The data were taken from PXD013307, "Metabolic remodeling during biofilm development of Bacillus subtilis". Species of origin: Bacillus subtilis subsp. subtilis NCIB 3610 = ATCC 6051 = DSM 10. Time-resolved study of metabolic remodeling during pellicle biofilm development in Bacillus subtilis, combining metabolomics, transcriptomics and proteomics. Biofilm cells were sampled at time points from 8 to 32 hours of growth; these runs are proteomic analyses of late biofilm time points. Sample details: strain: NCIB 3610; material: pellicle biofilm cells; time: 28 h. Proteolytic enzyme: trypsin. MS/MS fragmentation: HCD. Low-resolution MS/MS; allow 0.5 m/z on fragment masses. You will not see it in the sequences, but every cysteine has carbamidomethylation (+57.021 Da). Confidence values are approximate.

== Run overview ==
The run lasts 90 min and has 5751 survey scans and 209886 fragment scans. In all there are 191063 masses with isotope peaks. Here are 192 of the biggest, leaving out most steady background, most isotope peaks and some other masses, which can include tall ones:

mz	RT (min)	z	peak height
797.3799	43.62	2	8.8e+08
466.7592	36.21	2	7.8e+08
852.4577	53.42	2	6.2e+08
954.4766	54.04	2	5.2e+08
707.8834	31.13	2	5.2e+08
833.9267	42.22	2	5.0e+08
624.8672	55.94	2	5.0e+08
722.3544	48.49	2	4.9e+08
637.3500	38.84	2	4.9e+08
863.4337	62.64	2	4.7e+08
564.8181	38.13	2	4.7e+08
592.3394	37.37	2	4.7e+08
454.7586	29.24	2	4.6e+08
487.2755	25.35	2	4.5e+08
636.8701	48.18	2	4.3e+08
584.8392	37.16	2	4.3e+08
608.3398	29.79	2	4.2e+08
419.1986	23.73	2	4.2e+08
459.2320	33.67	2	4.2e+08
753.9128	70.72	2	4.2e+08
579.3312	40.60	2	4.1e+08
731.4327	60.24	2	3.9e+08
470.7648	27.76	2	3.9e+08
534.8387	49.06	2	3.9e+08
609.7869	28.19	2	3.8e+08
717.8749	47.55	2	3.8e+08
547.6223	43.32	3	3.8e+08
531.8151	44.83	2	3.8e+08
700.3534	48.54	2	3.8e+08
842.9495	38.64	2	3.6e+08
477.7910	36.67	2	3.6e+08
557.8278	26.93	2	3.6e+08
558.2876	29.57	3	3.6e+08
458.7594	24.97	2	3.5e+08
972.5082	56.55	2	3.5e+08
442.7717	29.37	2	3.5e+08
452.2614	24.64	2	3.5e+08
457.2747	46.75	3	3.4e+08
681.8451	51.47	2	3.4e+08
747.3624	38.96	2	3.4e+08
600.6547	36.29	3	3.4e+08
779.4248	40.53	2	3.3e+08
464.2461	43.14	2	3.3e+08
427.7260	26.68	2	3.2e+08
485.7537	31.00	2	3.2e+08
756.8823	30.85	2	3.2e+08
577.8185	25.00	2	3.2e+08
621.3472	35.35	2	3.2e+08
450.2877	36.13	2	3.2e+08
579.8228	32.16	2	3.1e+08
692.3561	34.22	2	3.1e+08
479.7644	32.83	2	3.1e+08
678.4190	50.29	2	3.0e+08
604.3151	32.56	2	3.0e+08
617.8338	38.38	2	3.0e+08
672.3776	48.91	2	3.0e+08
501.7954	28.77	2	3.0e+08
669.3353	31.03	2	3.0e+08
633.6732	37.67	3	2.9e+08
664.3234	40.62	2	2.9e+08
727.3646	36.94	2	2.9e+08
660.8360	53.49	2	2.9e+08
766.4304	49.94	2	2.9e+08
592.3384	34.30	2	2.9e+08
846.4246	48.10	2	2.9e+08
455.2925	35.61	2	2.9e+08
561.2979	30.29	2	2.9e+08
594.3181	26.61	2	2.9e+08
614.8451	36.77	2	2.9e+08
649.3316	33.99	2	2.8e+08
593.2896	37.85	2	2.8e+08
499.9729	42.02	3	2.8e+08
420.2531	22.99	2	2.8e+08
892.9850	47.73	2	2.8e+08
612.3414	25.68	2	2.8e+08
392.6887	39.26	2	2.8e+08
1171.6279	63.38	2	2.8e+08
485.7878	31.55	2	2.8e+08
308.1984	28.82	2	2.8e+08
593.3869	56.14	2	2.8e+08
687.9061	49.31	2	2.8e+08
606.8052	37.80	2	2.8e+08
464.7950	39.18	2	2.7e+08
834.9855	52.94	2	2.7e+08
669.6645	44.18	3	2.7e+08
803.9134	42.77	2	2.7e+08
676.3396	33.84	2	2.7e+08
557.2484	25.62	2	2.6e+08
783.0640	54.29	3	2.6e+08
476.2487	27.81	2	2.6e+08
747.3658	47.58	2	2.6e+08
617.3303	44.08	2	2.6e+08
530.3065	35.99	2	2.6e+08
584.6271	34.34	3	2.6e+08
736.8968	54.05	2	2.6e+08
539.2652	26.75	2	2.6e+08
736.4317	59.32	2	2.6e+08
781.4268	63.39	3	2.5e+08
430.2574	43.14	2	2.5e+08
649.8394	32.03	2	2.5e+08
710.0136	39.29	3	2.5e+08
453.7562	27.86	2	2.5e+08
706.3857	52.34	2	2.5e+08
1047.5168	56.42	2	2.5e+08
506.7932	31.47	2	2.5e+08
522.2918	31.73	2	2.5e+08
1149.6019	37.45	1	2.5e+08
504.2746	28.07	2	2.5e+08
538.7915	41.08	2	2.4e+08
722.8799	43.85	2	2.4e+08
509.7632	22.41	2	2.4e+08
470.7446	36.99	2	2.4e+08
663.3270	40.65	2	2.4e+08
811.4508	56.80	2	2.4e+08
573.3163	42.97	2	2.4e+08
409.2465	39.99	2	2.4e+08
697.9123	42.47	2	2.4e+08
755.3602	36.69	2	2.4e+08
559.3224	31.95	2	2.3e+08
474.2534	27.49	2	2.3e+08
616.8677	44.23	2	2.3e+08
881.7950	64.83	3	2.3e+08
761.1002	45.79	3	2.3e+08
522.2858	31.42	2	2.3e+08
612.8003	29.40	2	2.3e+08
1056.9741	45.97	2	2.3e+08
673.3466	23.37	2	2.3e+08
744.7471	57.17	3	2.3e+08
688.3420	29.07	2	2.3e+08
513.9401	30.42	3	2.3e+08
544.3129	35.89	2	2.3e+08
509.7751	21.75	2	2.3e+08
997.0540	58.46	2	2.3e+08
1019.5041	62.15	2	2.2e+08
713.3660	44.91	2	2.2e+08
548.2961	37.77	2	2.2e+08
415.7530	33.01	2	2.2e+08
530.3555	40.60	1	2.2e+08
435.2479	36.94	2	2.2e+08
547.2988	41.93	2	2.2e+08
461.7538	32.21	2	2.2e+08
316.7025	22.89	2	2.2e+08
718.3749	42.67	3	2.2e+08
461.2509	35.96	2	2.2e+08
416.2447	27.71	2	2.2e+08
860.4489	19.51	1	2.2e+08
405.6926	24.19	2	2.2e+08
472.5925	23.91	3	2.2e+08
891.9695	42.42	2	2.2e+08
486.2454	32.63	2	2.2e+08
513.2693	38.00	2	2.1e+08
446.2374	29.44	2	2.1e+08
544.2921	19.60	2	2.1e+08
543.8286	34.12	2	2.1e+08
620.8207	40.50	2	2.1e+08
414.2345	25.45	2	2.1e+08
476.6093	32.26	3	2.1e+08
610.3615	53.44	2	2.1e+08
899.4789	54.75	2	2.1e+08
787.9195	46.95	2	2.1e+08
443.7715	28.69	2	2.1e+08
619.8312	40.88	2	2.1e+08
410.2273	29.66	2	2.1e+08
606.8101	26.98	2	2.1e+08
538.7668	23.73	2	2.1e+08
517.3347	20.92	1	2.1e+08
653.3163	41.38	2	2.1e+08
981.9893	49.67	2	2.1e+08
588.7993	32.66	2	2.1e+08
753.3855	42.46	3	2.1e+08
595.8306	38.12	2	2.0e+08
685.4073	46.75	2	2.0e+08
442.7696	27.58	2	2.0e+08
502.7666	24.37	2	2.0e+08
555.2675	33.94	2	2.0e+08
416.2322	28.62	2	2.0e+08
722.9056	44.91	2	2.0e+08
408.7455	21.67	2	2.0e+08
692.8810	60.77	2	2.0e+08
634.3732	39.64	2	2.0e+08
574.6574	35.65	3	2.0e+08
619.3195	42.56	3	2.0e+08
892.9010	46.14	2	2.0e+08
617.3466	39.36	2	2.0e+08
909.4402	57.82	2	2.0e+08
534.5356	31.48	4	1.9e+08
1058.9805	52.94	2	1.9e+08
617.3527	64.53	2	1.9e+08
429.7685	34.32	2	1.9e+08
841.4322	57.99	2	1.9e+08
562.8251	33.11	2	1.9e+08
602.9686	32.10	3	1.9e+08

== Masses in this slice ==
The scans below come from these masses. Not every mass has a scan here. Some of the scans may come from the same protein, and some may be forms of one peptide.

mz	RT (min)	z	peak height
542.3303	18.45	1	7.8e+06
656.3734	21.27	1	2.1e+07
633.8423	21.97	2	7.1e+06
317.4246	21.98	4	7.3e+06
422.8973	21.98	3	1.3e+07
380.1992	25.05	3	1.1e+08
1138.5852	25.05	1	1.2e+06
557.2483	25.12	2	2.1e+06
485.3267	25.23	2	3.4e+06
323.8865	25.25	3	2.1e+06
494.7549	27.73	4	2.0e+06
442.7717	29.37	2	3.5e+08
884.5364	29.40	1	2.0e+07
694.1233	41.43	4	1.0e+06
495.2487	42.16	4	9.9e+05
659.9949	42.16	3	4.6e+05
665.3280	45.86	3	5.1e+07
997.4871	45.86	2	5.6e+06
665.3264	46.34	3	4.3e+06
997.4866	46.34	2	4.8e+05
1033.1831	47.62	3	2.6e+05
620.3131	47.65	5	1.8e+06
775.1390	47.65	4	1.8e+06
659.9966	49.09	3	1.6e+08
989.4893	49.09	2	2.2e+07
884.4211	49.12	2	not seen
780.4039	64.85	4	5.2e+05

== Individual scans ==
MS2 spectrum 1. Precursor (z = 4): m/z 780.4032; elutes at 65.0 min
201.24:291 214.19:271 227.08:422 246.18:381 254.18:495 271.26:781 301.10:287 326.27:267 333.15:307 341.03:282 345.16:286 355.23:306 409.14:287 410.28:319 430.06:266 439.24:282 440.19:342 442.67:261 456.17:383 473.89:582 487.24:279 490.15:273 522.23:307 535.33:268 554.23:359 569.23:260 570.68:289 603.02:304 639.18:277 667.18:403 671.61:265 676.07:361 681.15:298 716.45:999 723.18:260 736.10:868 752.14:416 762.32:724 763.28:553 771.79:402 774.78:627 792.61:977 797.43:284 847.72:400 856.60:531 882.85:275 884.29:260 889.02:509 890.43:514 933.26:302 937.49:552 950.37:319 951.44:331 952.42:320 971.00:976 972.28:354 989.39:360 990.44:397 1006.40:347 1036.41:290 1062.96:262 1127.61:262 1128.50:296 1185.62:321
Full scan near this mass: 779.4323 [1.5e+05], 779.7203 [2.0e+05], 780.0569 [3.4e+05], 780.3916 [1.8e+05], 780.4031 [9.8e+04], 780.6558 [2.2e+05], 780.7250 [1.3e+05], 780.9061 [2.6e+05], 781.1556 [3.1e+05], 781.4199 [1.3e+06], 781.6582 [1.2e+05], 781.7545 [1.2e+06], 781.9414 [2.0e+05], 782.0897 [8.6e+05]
Peptide call: NGVNAFFDENADLQLSETAK[Butyryl]HFIAGIVK - 0.75; none of these - 0.25
Source protein: Glutamine synthetase (glnA, P12425), if the peptide is right
Peak identities: y2 at 246.18, b3 at 271.26, y6++ at 301.10, b5-NH3 at 439.24, b5 at 456.17, y5 at 487.24, y13++ at 736.10, y20+++ at 752.14, y14++ at 792.61, y15++ at 856.60, y8 at 884.29, b17++ at 933.26, y25+++ at 950.37, y17++ at 971.00, y18++ at 1006.40, y19++ at 1062.96, y20++ at 1127.61, y21++ at 1185.62

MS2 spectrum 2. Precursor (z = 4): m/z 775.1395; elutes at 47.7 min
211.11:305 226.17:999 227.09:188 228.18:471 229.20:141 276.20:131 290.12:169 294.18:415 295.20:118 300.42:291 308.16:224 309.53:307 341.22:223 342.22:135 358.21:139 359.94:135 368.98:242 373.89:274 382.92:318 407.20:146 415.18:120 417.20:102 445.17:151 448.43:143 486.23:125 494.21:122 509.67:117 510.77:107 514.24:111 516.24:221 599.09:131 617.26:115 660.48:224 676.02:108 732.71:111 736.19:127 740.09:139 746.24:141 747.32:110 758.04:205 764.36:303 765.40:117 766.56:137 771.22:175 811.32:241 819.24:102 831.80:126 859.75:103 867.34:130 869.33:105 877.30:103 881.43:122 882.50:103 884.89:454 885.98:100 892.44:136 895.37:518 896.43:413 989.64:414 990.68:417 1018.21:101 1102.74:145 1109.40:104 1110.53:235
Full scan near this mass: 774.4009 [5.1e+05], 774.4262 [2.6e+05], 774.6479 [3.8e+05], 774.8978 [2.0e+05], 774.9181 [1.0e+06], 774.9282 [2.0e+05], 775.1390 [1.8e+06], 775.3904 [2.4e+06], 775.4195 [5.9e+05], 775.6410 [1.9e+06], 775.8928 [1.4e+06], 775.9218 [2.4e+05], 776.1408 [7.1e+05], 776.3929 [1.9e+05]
Peptide call: HGLHATFMPKPLFGVNGSGMHCNLSLFK - 0.99
Source protein: Glutamine synthetase (glnA, P12425)
Peak identities: b3-H2O at 290.12, y2 at 294.18, b3 at 308.16, b6++ at 309.53, b7++ at 382.92, y3 at 407.20, a4 at 417.20, b4 at 445.17, b8++ at 448.43, y4 at 494.21, b5 at 516.24, b6 at 617.26, y12++ at 676.02, b7 at 764.36, b7 M+1 at 765.40, y15++ at 811.32, y7 at 881.43, y16++ at 884.89, b8 at 895.37, y18++ at 989.64

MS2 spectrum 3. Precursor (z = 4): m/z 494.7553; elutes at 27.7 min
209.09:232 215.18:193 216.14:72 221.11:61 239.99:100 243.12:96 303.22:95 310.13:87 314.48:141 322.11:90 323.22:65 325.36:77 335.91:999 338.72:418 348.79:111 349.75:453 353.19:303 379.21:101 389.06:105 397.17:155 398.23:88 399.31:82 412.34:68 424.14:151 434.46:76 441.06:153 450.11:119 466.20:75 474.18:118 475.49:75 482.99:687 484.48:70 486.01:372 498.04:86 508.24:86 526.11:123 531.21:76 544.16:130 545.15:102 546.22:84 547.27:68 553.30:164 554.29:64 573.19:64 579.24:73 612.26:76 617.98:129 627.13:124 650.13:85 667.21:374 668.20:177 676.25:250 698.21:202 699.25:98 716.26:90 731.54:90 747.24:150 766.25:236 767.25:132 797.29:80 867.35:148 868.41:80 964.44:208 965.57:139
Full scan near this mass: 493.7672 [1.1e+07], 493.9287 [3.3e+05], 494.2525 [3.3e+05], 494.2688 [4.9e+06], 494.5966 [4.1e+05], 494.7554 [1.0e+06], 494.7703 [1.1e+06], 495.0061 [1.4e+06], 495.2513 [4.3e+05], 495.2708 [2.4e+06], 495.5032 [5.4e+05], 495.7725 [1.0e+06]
Peptide call: unidentified

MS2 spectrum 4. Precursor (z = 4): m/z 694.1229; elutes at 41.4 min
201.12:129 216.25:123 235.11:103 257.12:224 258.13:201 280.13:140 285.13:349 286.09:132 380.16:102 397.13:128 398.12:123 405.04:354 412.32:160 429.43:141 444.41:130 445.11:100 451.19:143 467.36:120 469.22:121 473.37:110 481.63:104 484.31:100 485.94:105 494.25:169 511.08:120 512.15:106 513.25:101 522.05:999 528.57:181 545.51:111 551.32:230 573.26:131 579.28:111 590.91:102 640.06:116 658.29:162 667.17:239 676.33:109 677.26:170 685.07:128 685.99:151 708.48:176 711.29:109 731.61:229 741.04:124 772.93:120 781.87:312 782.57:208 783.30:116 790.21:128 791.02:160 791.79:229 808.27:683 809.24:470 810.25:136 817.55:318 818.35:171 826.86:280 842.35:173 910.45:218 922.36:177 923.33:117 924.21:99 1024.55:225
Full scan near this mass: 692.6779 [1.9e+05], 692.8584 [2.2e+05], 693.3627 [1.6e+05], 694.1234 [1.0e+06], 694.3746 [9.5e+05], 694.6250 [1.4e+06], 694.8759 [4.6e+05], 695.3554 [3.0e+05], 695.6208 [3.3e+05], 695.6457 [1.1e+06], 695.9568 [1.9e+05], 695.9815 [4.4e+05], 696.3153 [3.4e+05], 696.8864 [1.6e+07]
Peptide call: HFIAGIVK[Butyryl]HATSFTAVTNPTVNSYK - 0.70; none of these - 0.30
Source protein: Glutamine synthetase (glnA, P12425), if the peptide is right
Peak identities: b4++ at 235.11, a2 at 257.12, b2 at 285.13, b3-H2O or y3-NH3 at 380.16, y3 at 397.13, y7++ at 405.04, b4-H2O at 451.19, b4 at 469.22, y4 at 511.08, y6 at 711.29, b14-H2O++ at 781.87, b14++ at 791.02, y7 at 808.27, b15-H2O++ at 817.55, y8 at 922.36, y8 M+1 at 923.33

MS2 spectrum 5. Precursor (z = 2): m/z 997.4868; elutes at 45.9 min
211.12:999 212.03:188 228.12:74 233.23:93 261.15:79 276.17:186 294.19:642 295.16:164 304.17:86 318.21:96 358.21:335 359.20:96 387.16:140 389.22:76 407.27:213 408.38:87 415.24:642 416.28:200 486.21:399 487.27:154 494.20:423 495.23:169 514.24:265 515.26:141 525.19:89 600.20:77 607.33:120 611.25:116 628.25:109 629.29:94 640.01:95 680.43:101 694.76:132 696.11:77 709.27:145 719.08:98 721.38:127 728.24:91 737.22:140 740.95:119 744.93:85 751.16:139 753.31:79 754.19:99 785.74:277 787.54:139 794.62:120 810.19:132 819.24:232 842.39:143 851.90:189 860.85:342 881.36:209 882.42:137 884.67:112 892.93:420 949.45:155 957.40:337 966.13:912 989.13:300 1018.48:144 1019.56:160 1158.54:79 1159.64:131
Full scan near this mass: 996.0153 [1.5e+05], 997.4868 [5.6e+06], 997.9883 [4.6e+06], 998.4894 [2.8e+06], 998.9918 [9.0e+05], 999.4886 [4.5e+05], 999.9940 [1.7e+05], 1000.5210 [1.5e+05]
Compared with scan 2, the neutral mass is about 1103.57 Da lighter. The peaks in common include that scan's y2, y3, y4 and y7.
Peptide call: PLFGVNGSGM[Oxidation]HCNLSLFK - 0.99
Source protein: Glutamine synthetase (glnA, P12425)
Peak identities: b2 at 211.12, y2-H2O at 276.17, y2 at 294.19, b3 at 358.21, b3 M+1 at 359.20, a4 at 387.16, y3-H2O at 389.22, y3 at 407.27, b4 at 415.24, b4 M+1 at 416.28, y4 at 494.20, y4 M+1 at 495.23, b5 at 514.24, a6 at 600.20, y5 at 607.33, b6-NH3 at 611.25, b6 at 628.25, y6 at 721.38, y13++ at 740.95, y7 at 881.36, y7 M+1 at 882.42, y8 at 1018.48

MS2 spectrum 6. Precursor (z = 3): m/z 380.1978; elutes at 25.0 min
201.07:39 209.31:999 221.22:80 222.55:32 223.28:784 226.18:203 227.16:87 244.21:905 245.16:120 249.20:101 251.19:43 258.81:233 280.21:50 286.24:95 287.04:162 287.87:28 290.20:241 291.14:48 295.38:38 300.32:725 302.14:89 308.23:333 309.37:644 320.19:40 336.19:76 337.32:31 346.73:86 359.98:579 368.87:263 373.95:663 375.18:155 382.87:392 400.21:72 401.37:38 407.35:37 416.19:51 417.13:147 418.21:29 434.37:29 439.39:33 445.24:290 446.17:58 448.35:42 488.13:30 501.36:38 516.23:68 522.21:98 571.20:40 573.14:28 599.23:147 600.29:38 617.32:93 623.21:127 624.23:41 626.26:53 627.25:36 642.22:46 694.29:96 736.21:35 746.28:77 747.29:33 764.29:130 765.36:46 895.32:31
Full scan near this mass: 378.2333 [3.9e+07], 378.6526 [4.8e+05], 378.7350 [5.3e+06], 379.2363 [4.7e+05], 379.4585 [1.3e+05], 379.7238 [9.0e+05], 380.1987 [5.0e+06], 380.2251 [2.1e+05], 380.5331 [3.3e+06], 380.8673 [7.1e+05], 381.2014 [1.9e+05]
Against scan 2, the neutral mass is about 1958.96 Da lighter. Recurring here: that scan's b4, b5, b6, b6++, b7, b7++, b8 and b8++.
Peptide call: HGLHATFMPK - 0.99
Source protein: Glutamine synthetase (glnA, P12425)
Peak identities: b4++ at 223.28, y2-H2O at 226.18, y2 at 244.21, b5++ at 258.81, a3 at 280.21, b3-H2O at 290.20, b6-H2O++ at 300.32, b3 at 308.23, b6++ at 309.37, b7++ at 382.87, y7++ at 416.19, a4 at 417.13, b4 at 445.24, b4 M+1 at 446.17, b8++ at 448.35, y9++ at 501.36, b5 at 516.23, y4 at 522.21, b6-H2O at 599.23, b6-H2O M+1 at 600.29, b6 at 617.32, y5 at 623.21, y5 M+1 at 624.23, y6 at 694.29, b7 at 764.29, b7 M+1 at 765.36, b8 at 895.32

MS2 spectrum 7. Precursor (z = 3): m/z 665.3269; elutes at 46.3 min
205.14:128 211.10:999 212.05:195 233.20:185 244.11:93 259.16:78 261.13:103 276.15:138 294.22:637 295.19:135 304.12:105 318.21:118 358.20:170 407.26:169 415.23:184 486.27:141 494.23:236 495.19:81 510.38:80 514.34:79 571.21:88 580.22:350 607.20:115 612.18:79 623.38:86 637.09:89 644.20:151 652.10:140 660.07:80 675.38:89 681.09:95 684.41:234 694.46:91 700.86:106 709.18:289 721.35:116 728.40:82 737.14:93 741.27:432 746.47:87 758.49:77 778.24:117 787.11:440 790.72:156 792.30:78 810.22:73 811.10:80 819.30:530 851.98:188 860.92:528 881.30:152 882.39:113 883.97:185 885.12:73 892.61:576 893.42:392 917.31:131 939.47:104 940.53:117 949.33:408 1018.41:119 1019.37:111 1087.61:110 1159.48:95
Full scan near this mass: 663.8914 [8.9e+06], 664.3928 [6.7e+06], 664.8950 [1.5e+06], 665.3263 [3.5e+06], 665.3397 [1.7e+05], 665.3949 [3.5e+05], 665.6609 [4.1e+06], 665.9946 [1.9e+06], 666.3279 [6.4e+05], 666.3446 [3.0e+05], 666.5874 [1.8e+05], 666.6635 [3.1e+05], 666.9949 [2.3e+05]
The same neutral mass as scan 5, in a different charge state and at about the same time. Recurring here: that scan's b5, y2, y3, y4, y6, y7, y8 and y13++.
Peptide call: PLFGVNGSGM[Oxidation]HCNLSLFK - 0.99
Source protein: Glutamine synthetase (glnA, P12425)
Peak identities: b2 at 211.10, y2-H2O at 276.15, y2 at 294.22, b3 at 358.20, y3 at 407.26, b4 at 415.23, a5 at 486.27, y4 at 494.23, y4 M+1 at 495.19, b5 at 514.34, y10++ at 612.18, b13++ at 694.46, y6 at 721.35, y13++ at 741.27, y15++ at 819.30, y7 at 881.30, y16++ at 892.61, y17++ at 949.33, y8 at 1018.41

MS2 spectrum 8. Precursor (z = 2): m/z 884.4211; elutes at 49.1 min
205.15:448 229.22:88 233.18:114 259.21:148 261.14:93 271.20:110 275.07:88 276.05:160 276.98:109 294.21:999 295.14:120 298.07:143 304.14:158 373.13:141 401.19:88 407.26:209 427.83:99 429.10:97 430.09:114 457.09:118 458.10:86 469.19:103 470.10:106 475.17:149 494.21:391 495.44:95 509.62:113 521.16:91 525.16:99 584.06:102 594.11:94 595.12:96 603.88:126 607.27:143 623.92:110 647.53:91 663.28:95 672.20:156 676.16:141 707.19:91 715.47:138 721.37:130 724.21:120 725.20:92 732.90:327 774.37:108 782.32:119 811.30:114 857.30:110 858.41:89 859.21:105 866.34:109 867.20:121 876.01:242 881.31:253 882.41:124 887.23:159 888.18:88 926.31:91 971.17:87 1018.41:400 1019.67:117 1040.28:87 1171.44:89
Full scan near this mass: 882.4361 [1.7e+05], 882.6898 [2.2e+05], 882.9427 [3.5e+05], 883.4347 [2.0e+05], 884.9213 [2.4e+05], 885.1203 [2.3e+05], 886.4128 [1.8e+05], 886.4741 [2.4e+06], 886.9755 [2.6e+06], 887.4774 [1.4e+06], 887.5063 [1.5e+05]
Relative to scan 2, the neutral mass is about 1329.70 Da lighter. The peaks in common include scan 2's y2, y3, y4 and y7.
Peptide call: FGVNGSGMHCNLSLFK - 0.99
Source protein: Glutamine synthetase (glnA, P12425)
Peak identities: b2 at 205.15, a3 or y2-H2O at 276.05, y2 at 294.21, b3 at 304.14, b4-NH3 at 401.19, y3 at 407.26, b5-H2O at 457.09, b5 at 475.17, y4 at 494.21, y10++ at 603.88, y5 at 607.27, y11++ at 647.53, y6 at 721.37, y13++ at 732.90, y14++ at 782.32, y7 at 881.31, y7 M+1 at 882.41, b9 at 887.23, b9 M+1 at 888.18, y8 at 1018.41

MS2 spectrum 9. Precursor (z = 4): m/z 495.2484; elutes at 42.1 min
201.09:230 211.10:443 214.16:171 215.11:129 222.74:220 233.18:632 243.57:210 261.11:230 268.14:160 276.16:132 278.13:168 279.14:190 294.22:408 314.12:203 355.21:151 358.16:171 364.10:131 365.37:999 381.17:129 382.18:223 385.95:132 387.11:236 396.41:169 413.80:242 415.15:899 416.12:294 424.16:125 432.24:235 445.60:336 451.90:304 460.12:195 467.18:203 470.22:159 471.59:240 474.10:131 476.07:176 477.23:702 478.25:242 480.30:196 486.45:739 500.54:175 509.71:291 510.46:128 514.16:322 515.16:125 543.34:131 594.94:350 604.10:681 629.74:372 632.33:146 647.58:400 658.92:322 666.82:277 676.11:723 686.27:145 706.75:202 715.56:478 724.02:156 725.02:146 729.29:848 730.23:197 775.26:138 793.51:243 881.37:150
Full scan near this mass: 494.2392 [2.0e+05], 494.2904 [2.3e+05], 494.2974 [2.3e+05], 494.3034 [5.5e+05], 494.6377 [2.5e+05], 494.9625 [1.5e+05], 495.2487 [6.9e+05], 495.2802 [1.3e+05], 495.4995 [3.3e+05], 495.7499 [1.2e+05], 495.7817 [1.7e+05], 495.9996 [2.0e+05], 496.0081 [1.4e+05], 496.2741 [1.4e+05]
Compared with scan 7, the neutral mass is about 15.99 Da lighter. Recurring here: that scan's b2, b3, b5, y2 and y7. Moved by the same mass, divided by the ion's charge: scan 7's b13++ to 686.27, y10++ to 604.10.
Peptide call: PLFGVNGSGMHCNLSLFK - 0.99
Source protein: Glutamine synthetase (glnA, P12425)
Peak identities: b2 at 211.10, y2-H2O at 276.16, y2 at 294.22, b3 at 358.16, b4 or b9++ at 415.15, b5 at 514.16, b5 M+1 at 515.16, y10++ at 604.10, b12++ at 629.74, y11++ at 647.58, y12++ at 676.11, b13++ at 686.27, y7 at 881.37

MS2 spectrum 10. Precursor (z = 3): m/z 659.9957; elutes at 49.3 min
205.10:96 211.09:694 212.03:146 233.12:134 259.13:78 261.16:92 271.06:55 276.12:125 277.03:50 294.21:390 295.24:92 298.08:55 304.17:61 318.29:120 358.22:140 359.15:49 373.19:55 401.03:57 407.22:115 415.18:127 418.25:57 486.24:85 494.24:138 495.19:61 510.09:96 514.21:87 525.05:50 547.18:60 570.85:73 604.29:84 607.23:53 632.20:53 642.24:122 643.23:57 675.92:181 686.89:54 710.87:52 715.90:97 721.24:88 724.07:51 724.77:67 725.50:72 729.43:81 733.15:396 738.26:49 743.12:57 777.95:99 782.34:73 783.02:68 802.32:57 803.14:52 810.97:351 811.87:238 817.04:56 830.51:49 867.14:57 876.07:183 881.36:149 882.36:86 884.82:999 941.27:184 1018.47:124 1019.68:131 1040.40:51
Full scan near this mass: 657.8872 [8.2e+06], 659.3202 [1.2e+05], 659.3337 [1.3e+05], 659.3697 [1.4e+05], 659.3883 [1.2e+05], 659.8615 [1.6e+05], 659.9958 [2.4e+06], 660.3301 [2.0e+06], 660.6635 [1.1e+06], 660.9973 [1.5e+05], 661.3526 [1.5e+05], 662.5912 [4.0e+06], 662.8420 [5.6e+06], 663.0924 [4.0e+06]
The same neutral mass as scan 9, in a different charge state, but 7 min later. Recurring here: that scan's b2, b3, b5, y2, y7, y10++ and y12++.
Peptide call: PLFGVNGSGMHCNLSLFK - 0.99
Source protein: Glutamine synthetase (glnA, P12425)
Peak identities: b2 at 211.09, y2-H2O at 276.12, y2 at 294.21, y5++ at 304.17, b3 at 358.22, b3 M+1 at 359.15, y3 at 407.22, b4 or b9++ at 415.18, a5 at 486.24, y4 at 494.24, y4 M+1 at 495.19, b5 at 514.21, y10++ at 604.29, y5 at 607.23, y12++ at 675.92, y6 at 721.24, y13++ at 733.15, y14++ at 782.34, y15++ at 810.97, y7 at 881.36, y7 M+1 at 882.36, y16++ at 884.82, y17++ at 941.27, y8 at 1018.47

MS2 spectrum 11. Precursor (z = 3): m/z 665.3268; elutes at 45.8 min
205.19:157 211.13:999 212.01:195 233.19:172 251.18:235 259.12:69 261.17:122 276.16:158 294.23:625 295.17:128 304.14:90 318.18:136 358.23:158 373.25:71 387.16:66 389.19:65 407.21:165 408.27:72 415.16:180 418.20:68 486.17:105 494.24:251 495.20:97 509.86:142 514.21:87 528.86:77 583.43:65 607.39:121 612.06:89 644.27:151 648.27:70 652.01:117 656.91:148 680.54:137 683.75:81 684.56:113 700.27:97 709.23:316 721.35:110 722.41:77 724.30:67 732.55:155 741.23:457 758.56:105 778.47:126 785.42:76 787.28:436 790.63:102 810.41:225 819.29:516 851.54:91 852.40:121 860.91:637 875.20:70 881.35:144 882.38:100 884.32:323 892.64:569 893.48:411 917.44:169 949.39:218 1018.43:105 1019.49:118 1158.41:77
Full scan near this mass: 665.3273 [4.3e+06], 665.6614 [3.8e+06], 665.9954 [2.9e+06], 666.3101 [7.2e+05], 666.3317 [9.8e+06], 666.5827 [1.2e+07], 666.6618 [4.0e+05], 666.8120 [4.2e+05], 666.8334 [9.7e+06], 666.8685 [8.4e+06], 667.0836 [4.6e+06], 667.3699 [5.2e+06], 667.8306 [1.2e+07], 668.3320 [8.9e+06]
The same precursor as scan 7. Shared peaks include scan 7's y6, y7, y8, y10++, y13++, y15++, y16++ and y17++.
Peptide call: PLFGVNGSGM[Oxidation]HCNLSLFK - 0.99
Source protein: Glutamine synthetase (glnA, P12425)
Peak identities: b2 at 211.13, y2-H2O at 276.16, y2 at 294.23, y5++ at 304.14, b3 at 358.23, a4 at 387.16, y3 at 407.21, b4 at 415.16, y4 at 494.24, y4 M+1 at 495.20, y8++ at 509.86, b5 at 514.21, y9++ at 583.43, y5 at 607.39, y10++ at 612.06, y12++ at 683.75, y6 at 721.35, y13++ at 741.23, b15-H2O++ at 785.42, y14++ at 790.63, y15++ at 819.29, y7 at 881.35, y7 M+1 at 882.38, y16++ at 892.64, y17++ at 949.39, y8 at 1018.43

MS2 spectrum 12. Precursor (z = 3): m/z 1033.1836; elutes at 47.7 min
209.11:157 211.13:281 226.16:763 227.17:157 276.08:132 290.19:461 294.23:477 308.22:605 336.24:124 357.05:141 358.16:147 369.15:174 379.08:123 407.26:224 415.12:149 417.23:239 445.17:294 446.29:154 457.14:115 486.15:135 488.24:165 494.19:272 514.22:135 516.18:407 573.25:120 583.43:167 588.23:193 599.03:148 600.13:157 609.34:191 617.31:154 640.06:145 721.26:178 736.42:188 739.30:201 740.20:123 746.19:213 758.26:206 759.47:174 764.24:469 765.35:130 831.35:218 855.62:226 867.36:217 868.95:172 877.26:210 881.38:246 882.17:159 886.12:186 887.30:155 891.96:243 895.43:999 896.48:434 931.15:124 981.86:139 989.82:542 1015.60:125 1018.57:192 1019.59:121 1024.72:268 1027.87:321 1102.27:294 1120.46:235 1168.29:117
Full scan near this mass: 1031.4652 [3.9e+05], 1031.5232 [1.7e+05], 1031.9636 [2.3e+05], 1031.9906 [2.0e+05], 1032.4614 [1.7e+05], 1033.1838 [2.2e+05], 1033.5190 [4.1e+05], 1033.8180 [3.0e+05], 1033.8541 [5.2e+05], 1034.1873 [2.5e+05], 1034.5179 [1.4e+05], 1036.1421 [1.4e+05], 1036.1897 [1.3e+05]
Same neutral mass as scan 2, at another charge and at about the same time. Shared peaks include that scan's b6, b7, b8, y2, y3, y4, y7 and y18++.
Peptide call: HGLHATFMPKPLFGVNGSGMHCNLSLFK - 0.99
Source protein: Glutamine synthetase (glnA, P12425)
Peak identities: y2-H2O at 276.08, b3-H2O at 290.19, y2 at 294.23, b3 at 308.22, y3 at 407.26, b4 at 445.17, y4 at 494.19, b5 at 516.18, b11++ at 609.34, b6 at 617.31, y6 at 721.26, b13++ at 739.30, b7 at 764.24, b7 M+1 at 765.35, b24+++ at 868.95, b8-H2O at 877.26, y7 at 881.38, b8 at 895.43, b8 M+1 at 896.48, y18++ at 989.82, y8 at 1018.57, y8 M+1 at 1019.59, y20++ at 1102.27, b10 at 1120.46

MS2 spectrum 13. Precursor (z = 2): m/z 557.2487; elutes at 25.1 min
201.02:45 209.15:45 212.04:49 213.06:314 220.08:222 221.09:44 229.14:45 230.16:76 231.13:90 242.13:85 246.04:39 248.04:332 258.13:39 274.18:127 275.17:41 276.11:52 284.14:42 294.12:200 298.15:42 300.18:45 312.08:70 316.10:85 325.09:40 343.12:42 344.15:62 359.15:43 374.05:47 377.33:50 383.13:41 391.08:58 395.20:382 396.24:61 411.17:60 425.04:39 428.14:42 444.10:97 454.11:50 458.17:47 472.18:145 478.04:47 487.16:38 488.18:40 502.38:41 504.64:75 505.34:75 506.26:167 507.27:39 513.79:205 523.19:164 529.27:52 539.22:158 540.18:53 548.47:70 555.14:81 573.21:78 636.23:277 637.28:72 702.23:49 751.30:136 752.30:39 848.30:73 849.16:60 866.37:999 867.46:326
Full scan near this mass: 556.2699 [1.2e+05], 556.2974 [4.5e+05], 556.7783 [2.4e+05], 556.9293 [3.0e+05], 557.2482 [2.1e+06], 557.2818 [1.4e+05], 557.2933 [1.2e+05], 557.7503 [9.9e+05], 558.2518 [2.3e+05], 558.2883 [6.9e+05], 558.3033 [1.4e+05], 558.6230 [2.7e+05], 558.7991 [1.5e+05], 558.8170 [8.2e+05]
Peptide call: SCDDIQTFK - 0.99
Source protein: Glutamine synthetase (glnA, P12425)
Peak identities: a2 at 220.08, b2 at 248.04, y2-H2O at 276.11, y2 at 294.12, y3 at 395.20, y3 M+1 at 396.24, b4 at 478.04, y4-NH3 at 506.26, y4-NH3 M+1 at 507.27, y8++ at 513.79, y4 at 523.19, b5-H2O at 573.21, y5 at 636.23, y5 M+1 at 637.28, b6-NH3 at 702.23, y6 at 751.30, y6 M+1 at 752.30, y7-H2O at 848.30, y7 at 866.37, y7 M+1 at 867.46

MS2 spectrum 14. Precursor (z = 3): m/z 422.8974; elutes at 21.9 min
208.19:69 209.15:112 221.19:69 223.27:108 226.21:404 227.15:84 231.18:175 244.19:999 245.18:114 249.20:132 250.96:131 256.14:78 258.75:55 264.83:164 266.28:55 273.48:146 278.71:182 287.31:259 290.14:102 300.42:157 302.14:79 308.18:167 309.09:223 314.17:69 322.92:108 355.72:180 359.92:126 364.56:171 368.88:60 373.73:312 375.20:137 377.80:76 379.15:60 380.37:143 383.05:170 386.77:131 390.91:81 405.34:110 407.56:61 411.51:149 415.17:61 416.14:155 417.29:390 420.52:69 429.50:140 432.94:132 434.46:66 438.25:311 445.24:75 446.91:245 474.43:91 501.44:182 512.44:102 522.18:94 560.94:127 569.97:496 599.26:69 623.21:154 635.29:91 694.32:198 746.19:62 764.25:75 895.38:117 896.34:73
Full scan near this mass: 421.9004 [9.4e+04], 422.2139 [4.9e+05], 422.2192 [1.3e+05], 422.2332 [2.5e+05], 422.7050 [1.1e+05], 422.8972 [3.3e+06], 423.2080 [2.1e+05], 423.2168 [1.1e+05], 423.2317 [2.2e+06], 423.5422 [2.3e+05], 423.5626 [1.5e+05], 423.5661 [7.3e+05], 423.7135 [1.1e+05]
Against scan 6, the neutral mass is about 128.10 Da heavier. The peaks in common include scan 6's y2, y4, y5, y6, y7++ and y9++. Shifted by that mass, divided by the ion's charge: that scan's b4++ to 287.31 (b5++ here), b7++ to 446.91 (b8++ here), b8++ to 512.44 (b9++ here).
Peptide call: KHGLHATFMPK - 0.99
Source protein: Glutamine synthetase (glnA, P12425)
Peak identities: y2-H2O at 226.21, y2 at 244.19, b2-NH3 or b7+++ at 249.20, b2 at 266.28, b5++ at 287.31, b6++ or b3 at 322.92, y3 at 375.20, y10+++ at 380.37, y7++ at 416.14, precursor-H2O+++ at 417.29, b8++ at 446.91, y9++ at 501.44, b9++ at 512.44, y4 at 522.18, b10++ or y10-H2O++ at 560.94, y10++ at 569.97, y5 at 623.21, y6 at 694.32

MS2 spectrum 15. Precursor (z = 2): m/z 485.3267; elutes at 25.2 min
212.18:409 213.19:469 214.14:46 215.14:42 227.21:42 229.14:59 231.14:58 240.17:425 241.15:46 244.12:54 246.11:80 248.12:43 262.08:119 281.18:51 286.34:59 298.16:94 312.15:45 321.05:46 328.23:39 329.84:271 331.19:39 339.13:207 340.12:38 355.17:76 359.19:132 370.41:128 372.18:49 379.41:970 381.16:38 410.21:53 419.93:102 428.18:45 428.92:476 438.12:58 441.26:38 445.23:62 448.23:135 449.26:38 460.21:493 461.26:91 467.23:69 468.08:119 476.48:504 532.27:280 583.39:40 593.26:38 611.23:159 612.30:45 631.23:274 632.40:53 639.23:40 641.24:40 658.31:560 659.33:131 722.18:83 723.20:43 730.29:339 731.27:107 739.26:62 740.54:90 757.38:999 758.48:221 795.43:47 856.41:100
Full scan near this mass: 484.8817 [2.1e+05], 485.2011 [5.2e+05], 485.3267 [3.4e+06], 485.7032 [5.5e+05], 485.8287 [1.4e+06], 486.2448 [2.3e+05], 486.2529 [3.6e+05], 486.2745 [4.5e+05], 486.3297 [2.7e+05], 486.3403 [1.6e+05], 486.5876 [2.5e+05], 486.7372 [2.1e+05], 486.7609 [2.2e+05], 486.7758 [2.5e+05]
Peptide call: LVVK[Butyryl]TIAR - 0.90
Source protein: Glutamine synthetase (glnA, P12425)
Peak identities: b2 at 213.19, y2 at 246.11, b3 at 312.15, y5++ at 329.84, y3 at 359.19, y6++ at 379.41, y7++ at 428.92, y4 at 460.21, y4 M+1 at 461.26, precursor-H2O++ at 476.48, b5-H2O at 593.26, b5 at 611.23, b5 M+1 at 612.30, y5 at 658.31, y5 M+1 at 659.33, y6 at 757.38, y6 M+1 at 758.48, b7 at 795.43, y7 at 856.41

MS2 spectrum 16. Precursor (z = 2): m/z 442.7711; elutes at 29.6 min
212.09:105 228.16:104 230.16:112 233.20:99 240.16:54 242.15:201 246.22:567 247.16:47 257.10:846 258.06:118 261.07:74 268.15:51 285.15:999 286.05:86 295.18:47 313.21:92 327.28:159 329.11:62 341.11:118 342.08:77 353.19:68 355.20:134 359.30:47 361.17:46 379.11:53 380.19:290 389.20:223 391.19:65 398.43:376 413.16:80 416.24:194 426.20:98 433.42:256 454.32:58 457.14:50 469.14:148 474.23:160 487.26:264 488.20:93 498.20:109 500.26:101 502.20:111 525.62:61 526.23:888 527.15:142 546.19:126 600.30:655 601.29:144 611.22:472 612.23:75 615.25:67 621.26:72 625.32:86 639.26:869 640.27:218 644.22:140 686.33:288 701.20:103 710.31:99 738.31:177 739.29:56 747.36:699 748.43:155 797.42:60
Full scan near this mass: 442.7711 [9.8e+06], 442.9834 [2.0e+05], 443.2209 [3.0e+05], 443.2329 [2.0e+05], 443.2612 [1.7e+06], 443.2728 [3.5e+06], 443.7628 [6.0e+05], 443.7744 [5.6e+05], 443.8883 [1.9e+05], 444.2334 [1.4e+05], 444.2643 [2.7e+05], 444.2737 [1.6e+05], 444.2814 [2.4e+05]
Peptide call: HFIAGIVK - 0.99
Source protein: Glutamine synthetase (glnA, P12425)
Peak identities: y2-H2O at 228.16, y2 at 246.22, a2 at 257.10, b2 at 285.15, y3-H2O at 341.11, y3 at 359.30, b3-H2O at 380.19, b3 at 398.43, y4 at 416.24, b4 at 469.14, y5 at 487.26, y5 M+1 at 488.20, b5 at 526.23, b5 M+1 at 527.15, y6 at 600.30, y6 M+1 at 601.29, b6-H2O at 621.26, b6 at 639.26, b6 M+1 at 640.27, b7 at 738.31, b7 M+1 at 739.29, y7 at 747.36, y7 M+1 at 748.43

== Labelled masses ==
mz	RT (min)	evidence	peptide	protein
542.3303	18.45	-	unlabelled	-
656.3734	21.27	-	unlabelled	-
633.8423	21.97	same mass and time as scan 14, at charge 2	KHGLHATFMPK	glnA
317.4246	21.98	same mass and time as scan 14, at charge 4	KHGLHATFMPK	glnA
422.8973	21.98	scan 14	KHGLHATFMPK	glnA
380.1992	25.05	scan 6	HGLHATFMPK	glnA
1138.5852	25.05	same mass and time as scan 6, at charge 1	HGLHATFMPK	glnA
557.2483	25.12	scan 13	SCDDIQTFK	glnA
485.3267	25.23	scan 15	LVVK[Butyryl]TIAR	glnA
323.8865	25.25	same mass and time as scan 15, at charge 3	LVVK[Butyryl]TIAR	glnA
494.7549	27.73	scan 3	unlabelled	-
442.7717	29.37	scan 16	HFIAGIVK	glnA
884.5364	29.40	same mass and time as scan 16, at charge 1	HFIAGIVK	glnA
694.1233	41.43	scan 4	HFIAGIVK[Butyryl]HATSFTAVTNPTVNSYK (uncertain)	glnA, if the peptide is right
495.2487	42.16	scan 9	PLFGVNGSGMHCNLSLFK	glnA
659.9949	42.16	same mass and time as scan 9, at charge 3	PLFGVNGSGMHCNLSLFK	glnA
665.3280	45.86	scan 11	PLFGVNGSGM[Oxidation]HCNLSLFK	glnA
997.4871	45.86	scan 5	PLFGVNGSGM[Oxidation]HCNLSLFK	glnA
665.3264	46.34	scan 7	PLFGVNGSGM[Oxidation]HCNLSLFK	glnA
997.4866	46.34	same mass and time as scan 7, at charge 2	PLFGVNGSGM[Oxidation]HCNLSLFK	glnA
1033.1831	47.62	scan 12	HGLHATFMPKPLFGVNGSGMHCNLSLFK	glnA
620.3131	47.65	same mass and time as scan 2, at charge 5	HGLHATFMPKPLFGVNGSGMHCNLSLFK	glnA
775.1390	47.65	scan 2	HGLHATFMPKPLFGVNGSGMHCNLSLFK	glnA
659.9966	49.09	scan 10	PLFGVNGSGMHCNLSLFK	glnA
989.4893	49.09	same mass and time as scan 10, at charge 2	PLFGVNGSGMHCNLSLFK	glnA
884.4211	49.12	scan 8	FGVNGSGMHCNLSLFK	glnA
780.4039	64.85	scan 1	NGVNAFFDENADLQLSETAK[Butyryl]HFIAGIVK (uncertain)	glnA, if the peptide is right

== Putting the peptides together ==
- Scans 2, 5, 6, 7, 8, 9, 10, 11, 12, 13, 14, 15 and 16: 8 peptides of Glutamine synthetase (glnA, P12425). These scans cover residues 207-252 and 273-280 of its 444 residues. Scans 1 and 4 may belong here too.